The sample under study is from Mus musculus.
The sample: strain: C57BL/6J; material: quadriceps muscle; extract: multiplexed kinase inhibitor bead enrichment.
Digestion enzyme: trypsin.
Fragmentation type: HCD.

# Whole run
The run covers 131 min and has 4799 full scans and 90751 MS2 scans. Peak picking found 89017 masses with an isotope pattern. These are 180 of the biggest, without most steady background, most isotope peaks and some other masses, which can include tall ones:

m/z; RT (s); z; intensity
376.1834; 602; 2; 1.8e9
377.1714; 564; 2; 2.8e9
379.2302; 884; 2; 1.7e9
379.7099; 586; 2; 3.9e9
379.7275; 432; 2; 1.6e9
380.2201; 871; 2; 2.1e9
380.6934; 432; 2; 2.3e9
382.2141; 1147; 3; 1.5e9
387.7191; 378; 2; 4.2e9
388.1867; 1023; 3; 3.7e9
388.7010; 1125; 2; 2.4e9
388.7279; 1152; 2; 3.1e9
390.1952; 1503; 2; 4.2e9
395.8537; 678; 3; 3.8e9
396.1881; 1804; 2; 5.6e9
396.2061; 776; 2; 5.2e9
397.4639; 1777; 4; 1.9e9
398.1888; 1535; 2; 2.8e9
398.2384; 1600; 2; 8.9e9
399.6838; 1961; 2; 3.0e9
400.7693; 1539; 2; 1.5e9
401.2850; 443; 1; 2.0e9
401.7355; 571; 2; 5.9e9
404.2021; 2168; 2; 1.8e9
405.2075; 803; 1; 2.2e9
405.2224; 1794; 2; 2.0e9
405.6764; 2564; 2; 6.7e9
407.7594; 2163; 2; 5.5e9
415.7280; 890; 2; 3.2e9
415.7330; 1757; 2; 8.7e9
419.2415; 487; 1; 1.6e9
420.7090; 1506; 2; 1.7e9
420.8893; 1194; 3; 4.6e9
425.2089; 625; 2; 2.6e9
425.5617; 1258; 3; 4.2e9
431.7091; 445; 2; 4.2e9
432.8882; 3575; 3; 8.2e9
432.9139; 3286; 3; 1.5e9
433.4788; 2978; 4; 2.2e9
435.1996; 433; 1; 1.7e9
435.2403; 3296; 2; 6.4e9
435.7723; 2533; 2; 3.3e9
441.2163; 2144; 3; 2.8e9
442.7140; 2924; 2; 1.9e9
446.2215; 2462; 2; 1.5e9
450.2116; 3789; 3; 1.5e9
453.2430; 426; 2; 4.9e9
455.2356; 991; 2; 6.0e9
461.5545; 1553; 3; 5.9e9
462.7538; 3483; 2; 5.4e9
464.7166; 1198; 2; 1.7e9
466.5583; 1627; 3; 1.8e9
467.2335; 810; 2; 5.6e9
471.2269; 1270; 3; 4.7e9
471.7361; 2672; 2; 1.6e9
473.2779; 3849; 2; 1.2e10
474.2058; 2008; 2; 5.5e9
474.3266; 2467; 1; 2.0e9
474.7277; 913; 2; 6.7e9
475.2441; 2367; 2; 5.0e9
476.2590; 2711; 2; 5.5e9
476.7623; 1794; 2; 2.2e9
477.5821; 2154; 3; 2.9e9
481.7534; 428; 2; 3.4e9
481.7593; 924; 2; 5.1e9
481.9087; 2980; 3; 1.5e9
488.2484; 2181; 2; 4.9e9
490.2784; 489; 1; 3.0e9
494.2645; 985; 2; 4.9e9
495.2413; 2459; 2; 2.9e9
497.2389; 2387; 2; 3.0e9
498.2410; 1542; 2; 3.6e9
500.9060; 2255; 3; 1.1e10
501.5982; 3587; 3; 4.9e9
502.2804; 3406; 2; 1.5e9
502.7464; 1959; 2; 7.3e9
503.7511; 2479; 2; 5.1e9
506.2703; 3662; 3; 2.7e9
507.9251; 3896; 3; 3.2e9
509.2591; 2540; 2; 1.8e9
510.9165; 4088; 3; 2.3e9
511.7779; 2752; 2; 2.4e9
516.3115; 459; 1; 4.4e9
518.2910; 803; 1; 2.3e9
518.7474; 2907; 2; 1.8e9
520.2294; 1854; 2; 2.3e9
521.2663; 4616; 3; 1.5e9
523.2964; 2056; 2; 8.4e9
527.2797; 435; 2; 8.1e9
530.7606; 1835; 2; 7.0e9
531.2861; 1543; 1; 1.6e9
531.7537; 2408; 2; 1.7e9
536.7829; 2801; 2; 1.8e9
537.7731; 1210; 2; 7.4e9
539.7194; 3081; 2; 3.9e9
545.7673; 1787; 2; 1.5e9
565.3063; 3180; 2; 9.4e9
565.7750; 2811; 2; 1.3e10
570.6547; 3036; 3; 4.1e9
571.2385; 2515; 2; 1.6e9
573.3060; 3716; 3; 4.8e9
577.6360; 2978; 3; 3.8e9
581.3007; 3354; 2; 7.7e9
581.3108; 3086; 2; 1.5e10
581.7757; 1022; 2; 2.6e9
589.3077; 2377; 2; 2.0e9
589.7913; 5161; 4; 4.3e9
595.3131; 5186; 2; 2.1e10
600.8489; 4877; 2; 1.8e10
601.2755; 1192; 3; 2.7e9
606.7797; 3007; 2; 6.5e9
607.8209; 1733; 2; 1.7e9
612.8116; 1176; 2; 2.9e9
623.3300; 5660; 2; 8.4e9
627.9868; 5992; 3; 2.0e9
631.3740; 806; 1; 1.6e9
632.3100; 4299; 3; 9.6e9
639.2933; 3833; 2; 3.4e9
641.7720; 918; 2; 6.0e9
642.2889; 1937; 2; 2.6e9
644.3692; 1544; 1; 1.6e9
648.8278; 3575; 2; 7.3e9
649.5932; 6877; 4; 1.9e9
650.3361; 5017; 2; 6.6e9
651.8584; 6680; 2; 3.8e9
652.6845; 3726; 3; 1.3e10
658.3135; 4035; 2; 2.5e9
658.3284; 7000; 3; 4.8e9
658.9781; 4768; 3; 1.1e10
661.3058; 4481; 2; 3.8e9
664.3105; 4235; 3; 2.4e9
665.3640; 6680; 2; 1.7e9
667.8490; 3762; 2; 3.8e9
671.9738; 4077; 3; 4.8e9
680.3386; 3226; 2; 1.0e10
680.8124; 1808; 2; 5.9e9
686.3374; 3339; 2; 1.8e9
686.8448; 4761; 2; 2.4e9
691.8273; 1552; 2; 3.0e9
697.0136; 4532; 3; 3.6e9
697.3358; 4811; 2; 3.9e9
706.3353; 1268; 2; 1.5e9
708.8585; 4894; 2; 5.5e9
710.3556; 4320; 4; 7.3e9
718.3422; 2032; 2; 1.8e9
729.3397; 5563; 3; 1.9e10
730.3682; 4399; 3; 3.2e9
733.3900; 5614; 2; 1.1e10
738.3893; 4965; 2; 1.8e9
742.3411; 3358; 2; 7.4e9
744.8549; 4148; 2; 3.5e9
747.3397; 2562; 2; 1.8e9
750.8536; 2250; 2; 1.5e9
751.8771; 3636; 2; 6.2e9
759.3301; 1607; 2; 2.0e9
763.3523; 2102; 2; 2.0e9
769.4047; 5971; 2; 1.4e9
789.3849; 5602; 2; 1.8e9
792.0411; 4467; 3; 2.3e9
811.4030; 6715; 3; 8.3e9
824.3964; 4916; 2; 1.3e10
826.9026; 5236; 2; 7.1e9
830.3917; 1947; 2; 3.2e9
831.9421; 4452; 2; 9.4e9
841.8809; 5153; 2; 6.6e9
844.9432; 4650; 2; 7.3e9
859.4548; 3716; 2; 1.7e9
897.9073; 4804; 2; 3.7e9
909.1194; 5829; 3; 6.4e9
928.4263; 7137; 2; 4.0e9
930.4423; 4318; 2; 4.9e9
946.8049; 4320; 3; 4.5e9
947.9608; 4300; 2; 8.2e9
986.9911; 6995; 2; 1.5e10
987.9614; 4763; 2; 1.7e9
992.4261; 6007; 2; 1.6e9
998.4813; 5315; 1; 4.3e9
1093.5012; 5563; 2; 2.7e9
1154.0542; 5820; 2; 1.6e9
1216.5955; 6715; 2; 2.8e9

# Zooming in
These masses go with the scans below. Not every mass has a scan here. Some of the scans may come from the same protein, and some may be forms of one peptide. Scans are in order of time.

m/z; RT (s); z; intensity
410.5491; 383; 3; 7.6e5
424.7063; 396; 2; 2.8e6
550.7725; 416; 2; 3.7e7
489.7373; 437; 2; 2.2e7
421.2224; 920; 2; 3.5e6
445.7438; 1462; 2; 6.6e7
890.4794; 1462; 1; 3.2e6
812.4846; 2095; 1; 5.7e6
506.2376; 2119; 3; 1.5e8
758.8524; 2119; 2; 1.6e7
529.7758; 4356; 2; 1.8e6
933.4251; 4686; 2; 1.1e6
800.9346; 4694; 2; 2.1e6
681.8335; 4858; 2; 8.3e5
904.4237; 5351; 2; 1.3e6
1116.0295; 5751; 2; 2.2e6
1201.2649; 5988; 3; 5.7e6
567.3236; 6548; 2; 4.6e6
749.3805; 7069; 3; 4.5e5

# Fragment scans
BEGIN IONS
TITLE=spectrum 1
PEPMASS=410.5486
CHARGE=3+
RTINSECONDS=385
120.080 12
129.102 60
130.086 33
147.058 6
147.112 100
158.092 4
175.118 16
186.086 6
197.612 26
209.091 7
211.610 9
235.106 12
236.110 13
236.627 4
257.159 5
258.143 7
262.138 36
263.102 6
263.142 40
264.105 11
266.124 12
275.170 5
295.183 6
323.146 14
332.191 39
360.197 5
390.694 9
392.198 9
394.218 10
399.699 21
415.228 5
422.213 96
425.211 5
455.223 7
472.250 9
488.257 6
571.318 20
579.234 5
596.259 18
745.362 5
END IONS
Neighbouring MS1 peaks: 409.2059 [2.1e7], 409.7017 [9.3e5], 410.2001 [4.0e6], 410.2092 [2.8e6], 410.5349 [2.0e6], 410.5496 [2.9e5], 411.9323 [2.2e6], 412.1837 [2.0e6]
Putative IDs: none found

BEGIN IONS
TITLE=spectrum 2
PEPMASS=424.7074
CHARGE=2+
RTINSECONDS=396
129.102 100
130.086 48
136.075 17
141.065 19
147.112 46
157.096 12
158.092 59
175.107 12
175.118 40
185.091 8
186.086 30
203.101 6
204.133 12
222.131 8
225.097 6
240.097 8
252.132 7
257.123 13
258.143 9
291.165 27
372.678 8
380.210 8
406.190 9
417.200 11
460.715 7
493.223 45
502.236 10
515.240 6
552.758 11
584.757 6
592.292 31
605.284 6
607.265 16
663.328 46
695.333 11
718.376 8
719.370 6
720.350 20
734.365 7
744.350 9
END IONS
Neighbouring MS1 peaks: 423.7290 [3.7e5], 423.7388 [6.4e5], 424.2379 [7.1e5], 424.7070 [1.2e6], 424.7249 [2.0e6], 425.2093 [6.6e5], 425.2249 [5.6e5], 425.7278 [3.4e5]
Putative IDs:
1) NAAVSDSGK	99%
From: Titin (Ttn, A2ASS6)
Assignments:
y_1-H2O 129.102
a_2 158.092
y_1-NH3 130.086
y_7 663.328
y_1 147.112
y_5 493.223
y_6 592.292
b_2 186.086
y_3 291.165
b_3 257.123
y_2 204.133
internal-AVS 258.143
y_4 406.190
b_3-NH3 240.097
y_8 734.365

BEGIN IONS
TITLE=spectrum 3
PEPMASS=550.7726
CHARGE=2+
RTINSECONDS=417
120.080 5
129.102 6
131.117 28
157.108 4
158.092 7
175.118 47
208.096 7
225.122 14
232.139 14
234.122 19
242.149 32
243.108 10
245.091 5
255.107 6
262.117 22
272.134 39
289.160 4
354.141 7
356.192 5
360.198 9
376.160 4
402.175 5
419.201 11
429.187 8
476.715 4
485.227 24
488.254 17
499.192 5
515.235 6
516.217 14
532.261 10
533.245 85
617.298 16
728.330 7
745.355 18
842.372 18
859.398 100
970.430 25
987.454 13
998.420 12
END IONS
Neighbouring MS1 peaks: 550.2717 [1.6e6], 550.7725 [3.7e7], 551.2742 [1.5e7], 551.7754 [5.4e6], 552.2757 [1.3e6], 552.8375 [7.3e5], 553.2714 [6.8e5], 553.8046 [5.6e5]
Putative IDs:
1) IQNQEQQGR	99%
From: Titin (Ttn, A2ASS6)
Assignments:
y_7 859.398
y_1 175.118
b_2 242.149
y_8-NH3 970.430
y_8-H2O++ 485.227
y_7-NH3 842.372
y_6 745.355
y_4 488.254
y_5 617.298
y_2 232.139
b_2-NH3 225.122
y_8 987.454
internal-QN 243.108
y_3 360.198
y_1-NH3 158.092
y_6-NH3 728.330
b_3 356.192
y_1-H2O 157.108

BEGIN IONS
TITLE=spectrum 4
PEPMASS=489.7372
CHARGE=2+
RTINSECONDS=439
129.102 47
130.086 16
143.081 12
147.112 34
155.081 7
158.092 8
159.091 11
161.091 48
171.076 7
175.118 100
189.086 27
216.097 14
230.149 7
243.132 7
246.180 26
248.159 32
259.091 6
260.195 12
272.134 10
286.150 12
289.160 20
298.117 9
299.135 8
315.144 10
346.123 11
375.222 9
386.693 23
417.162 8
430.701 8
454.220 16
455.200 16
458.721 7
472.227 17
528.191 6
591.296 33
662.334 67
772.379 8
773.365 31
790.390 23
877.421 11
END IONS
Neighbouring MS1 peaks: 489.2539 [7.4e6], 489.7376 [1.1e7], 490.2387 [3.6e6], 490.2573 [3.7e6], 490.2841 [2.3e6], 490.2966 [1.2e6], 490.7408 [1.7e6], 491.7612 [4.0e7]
Putative IDs:
1) TSQASEEVK	99%
From: Titin (Ttn, A2ASS6)
Assignments:
y_6 662.334
a_2 161.091
y_1-H2O 129.102
y_1 147.112
y_5 591.296
y_7-NH3 773.365
b_2 189.086
y_2 246.180
y_7 790.390
y_7-H2O++ 386.693
y_1-NH3 130.086
internal-SQ 216.097
y_8 877.421
internal-SEE 346.123
y_3 375.222
y_7-H2O 772.379
b_3-H2O 299.135
y_8-NH3++ 430.701
internal-ASEE 417.162
b_2-H2O 171.076
internal-EE 259.091

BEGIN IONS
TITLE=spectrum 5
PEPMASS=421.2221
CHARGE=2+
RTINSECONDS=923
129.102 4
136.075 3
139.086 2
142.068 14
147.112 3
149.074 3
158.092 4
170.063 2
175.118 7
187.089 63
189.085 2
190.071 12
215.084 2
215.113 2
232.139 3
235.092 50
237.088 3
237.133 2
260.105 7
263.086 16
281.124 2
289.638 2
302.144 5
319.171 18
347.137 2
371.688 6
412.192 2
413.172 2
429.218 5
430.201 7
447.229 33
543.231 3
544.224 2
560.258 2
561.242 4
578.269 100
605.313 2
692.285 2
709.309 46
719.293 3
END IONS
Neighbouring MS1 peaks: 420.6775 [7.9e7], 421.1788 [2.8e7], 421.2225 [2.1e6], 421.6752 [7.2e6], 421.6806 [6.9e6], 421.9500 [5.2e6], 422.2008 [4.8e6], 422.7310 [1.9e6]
Putative IDs: no peptide assigned

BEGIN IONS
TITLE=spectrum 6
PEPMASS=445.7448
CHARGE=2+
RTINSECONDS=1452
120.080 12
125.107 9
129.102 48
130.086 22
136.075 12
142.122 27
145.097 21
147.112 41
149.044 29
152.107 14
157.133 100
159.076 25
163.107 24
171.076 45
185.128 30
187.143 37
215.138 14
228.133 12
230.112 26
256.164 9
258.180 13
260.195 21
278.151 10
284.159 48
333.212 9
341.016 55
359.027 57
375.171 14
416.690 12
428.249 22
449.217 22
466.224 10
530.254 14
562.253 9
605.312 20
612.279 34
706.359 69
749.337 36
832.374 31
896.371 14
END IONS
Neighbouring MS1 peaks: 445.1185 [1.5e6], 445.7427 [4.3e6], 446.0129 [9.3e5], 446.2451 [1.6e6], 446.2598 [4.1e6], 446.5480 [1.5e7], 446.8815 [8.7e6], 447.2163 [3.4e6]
Putative IDs:
1) ALTSEEIK	99%
From: Titin (Ttn, A2ASS6)
Assignments:
a_2 157.133
y_6 706.359
y_1-H2O 129.102
y_1 147.112
b_2 185.128
y_1-NH3 130.086
y_2 260.195
y_5 605.312
a_3 258.180
Apparently also in the isolation window: LTGAVM(+15.99)HYGNMK (3+), giving b_2 215.138, y_2 278.151, y_4 449.217, y_5 612.279, y_6 749.337, y_7 896.371

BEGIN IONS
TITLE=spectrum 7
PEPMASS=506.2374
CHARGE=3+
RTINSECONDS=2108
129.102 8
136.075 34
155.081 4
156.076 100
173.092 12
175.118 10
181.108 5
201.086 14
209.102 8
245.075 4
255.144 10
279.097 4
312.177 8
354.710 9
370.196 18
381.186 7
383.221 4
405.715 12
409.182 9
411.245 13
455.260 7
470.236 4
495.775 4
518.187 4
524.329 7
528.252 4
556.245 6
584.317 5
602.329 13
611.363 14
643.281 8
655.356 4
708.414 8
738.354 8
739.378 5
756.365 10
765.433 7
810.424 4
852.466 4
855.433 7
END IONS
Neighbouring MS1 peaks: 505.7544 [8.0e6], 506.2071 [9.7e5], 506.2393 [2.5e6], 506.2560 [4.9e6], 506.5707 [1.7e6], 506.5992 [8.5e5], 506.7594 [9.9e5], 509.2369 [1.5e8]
Putative IDs:
1) QEYDESGPSIVHR	99%
From: Actin, cytoplasmic 2 (Actg1, P63260) (or a close relative)
Assignments:
imm Y 136.075
y_5 611.363
y_3 411.245
y_1 175.118
y_6++ 354.710
y_6 708.414
y_2 312.177
y_4 524.329
y_7 765.433
y_8 852.466
y_7++ 383.221
b_4-H2O 518.187

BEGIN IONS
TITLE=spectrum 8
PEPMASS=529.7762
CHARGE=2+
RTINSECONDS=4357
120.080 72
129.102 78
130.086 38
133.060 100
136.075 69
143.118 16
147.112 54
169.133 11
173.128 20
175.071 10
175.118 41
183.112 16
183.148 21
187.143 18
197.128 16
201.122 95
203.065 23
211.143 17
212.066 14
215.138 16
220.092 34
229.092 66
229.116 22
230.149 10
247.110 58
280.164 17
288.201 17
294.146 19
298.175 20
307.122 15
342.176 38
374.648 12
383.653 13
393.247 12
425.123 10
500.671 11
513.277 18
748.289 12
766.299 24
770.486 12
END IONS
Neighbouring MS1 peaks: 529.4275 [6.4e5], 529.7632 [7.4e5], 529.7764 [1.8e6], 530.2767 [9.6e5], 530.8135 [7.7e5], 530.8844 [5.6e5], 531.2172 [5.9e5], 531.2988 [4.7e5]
Putative IDs:
1) NNLPISISSN	99%
From: Titin (Ttn, A2ASS6)
Assignments:
y_1 133.060
b_2 229.092
b_3 342.176
y_2 220.092
y_2-NH3 203.065
internal-PIS 298.175
internal-PIS-H2O 280.164
y_3 307.122
b_2-NH3 212.066

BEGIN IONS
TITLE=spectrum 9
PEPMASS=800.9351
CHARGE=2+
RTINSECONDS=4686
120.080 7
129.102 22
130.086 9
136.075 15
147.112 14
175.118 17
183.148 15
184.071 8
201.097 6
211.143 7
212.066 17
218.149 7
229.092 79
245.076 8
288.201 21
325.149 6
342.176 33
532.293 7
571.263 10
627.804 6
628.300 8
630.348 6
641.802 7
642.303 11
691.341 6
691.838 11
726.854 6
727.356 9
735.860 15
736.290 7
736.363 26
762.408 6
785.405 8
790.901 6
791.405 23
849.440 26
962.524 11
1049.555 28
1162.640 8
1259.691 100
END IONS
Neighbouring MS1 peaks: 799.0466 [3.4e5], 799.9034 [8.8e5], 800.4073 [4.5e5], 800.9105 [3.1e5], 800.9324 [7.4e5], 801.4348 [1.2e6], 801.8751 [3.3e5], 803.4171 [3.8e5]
Compared with scan 8, this peptide measures about 542.32 Da heavier. Shared peaks include scan 8's b_2 and b_3. Shifted by that mass: scan 8's y_2 to 762.408 (y_7 here), y_3 to 849.440 (y_8 here).
Putative IDs:
1) NNLPISISSNISVSR	99%
From: Titin (Ttn, A2ASS6)
Assignments:
y_12 1259.691
b_2 229.092
b_3 342.176
y_10 1049.555
y_8 849.440
y_1 175.118
b_2-NH3 212.066
internal-LP-CO 183.148
y_9 962.524
y_11 1162.640
internal-LP 211.143
y_7 762.408
y_12++ 630.348
a_2 201.097
b_3-NH3 325.149

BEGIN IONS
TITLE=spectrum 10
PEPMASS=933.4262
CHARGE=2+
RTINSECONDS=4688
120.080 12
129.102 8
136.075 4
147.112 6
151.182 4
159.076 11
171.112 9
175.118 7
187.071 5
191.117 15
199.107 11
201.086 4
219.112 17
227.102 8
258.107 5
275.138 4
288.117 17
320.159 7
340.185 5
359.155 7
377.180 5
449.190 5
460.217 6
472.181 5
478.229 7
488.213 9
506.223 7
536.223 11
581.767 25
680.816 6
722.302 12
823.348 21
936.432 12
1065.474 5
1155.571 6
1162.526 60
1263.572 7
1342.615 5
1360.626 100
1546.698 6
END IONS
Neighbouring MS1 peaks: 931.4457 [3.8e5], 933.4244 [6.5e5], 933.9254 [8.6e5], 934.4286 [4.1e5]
Putative IDs:
1) AFTGEPTPEITWSC(+57.02)GGR	99%
From: Titin (Ttn, A2ASS6)
Assignments:
y_12 1360.626
y_10 1162.526
y_10++ 581.767
y_7 823.348
b_2 219.112
internal-TGE 288.117
a_2 191.117
y_8 936.432
y_6 722.302
imm F 120.080
internal-PT 199.107
internal-TG 159.076
y_5 536.223
b_5-H2O 488.213
internal-PT-CO 171.112
internal-EP 227.102
y_11 1263.572
b_5 506.223
a_5 478.229
y_1 175.118
b_3 320.159
y_14 1546.698
y_12++ 680.816
internal-PEI 340.185
y_9 1065.474
y_12-H2O 1342.615
internal-GE 187.071
y_4 449.190
b_4 377.180

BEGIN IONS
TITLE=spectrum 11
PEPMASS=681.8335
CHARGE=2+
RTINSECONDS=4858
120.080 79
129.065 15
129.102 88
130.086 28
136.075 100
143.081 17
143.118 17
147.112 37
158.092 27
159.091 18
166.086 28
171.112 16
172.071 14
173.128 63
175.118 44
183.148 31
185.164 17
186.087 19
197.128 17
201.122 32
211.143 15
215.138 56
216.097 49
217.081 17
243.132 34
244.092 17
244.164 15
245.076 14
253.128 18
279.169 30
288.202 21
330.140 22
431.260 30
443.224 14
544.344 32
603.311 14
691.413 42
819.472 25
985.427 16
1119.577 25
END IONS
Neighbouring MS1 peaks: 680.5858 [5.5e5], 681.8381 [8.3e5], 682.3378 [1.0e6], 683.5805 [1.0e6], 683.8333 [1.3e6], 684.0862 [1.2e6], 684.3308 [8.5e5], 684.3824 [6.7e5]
Putative IDs:
1) SQNINEGQNVLF	99%
From: Titin (Ttn, A2ASS6)
Assignments:
imm F 120.080
b_2 216.097
y_2 279.169
y_1 166.086
b_3 330.140
b_9 985.427
b_4 443.224
y_5-NH3 603.311

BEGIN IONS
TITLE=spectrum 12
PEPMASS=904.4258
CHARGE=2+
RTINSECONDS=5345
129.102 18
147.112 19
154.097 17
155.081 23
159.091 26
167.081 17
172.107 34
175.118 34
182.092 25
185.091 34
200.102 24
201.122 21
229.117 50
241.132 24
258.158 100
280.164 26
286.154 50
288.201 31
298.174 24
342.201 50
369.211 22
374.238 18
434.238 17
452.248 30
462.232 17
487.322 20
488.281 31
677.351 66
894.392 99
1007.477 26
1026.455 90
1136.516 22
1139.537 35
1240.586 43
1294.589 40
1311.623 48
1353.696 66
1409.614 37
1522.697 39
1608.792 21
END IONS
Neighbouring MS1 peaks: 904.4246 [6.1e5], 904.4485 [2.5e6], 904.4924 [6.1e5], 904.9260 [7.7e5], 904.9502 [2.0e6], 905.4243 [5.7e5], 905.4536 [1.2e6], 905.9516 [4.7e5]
Putative IDs:
1) WVLN(+0.98)GTELPNSEEYR	99%
From: Titin (Ttn, A2ASS6)
Assignments:
a_2 258.158
y_7 894.392
b_2 286.154
y_11 1294.589
y_13 1522.697
y_12 1409.614
y_1 175.118
y_8 1007.477
imm W 159.091
y_9 1136.516

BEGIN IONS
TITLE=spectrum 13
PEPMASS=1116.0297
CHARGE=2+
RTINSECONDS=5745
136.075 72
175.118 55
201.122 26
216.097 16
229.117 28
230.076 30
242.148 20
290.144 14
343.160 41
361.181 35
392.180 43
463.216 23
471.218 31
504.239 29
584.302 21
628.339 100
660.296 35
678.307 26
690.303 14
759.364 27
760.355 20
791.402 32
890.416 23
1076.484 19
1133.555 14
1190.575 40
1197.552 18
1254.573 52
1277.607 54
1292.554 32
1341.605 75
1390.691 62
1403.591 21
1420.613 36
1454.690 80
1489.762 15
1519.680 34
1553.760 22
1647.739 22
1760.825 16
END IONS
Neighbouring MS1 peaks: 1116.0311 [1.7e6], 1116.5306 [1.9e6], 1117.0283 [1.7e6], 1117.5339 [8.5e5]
Putative IDs: unidentified

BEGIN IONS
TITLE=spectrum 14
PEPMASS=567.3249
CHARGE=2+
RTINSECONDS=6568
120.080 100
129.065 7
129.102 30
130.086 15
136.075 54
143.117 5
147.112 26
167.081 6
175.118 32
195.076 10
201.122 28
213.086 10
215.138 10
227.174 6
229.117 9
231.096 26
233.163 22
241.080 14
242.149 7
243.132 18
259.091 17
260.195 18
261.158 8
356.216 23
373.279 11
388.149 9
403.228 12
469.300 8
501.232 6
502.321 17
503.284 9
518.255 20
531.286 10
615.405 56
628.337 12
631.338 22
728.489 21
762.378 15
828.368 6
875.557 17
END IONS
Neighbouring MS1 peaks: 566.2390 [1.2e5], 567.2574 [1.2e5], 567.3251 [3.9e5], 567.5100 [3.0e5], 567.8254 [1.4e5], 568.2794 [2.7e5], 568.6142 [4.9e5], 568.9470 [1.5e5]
Putative IDs:
1) EEFILEILK	99%
From: Titin (Ttn, A2ASS6)
Assignments:
imm F 120.080
y_5 615.405
y_1-H2O 129.102
a_2 231.096
y_1 147.112
internal-ILE 356.216
internal-FI-CO 233.163
y_6 728.489
y_2 260.195
internal-LE 243.132
y_4 502.321
y_7 875.557
b_2 259.091
y_1-NH3 130.086
b_2-H2O 241.080
y_3 373.279
internal-LE-CO 215.138
internal-EFIL 503.284
b_3-H2O 388.149
internal-FI 261.158
internal-ILEI 469.300
b_4-H2O 501.232
internal-IL 227.174

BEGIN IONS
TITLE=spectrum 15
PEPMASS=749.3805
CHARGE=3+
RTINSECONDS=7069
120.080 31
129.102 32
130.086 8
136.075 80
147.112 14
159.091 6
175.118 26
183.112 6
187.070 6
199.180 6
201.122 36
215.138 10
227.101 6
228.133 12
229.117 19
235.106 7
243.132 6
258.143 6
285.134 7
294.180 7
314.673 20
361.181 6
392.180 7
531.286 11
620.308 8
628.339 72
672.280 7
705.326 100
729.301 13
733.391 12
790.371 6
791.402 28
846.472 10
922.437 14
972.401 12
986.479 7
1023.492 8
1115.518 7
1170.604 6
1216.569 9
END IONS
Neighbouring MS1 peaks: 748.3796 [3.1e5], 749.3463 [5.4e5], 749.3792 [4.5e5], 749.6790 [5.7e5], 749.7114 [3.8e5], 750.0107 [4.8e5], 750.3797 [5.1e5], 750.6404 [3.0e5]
Putative IDs:
1) FHIENTDDLTTLIIMDVQK	90%
From: Titin (Ttn, A2ASS6)
Assignments:
y_1-H2O 129.102
imm F 120.080
y_1 147.112
y_6 733.391
b_8 972.401
y_7 846.472
y_1-NH3 130.086
y_5 620.308
b_2 285.134
b_17++ 986.479
y_2-NH3 258.143

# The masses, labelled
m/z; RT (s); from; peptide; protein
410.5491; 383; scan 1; unlabelled; -
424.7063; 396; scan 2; NAAVSDSGK; Ttn
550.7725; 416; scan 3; IQNQEQQGR; Ttn
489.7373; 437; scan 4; TSQASEEVK; Ttn
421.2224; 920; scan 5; unlabelled; -
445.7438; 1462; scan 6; ALTSEEIK; Ttn
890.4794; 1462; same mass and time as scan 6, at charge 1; ALTSEEIK; Ttn
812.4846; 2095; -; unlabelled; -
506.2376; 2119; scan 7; QEYDESGPSIVHR; Actg1 (or a close relative)
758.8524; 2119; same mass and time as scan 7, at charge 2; QEYDESGPSIVHR; Actg1 (or a close relative)
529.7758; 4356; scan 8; NNLPISISSN; Ttn
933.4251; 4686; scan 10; AFTGEPTPEITWSC(+57.02)GGR; Ttn
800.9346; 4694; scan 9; NNLPISISSNISVSR; Ttn
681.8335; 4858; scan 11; SQNINEGQNVLF; Ttn
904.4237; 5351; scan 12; WVLN(+0.98)GTELPNSEEYR; Ttn
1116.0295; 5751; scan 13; unlabelled; -
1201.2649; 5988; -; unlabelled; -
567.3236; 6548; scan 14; EEFILEILK; Ttn
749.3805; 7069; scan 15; FHIENTDDLTTLIIMDVQK; Ttn

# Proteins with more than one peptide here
- Scans 2, 3, 4, 6, 8, 9, 10, 11, 12, 14 and 15: 11 peptides of Titin (Ttn, A2ASS6). These scans cover residues 34694-34702, 34765-34772, 34817-34825, 34859-34873, 34931-34942, 34959-34973, 34984-34992, 35140-35156 and 35158-35185 of its 35213 residues.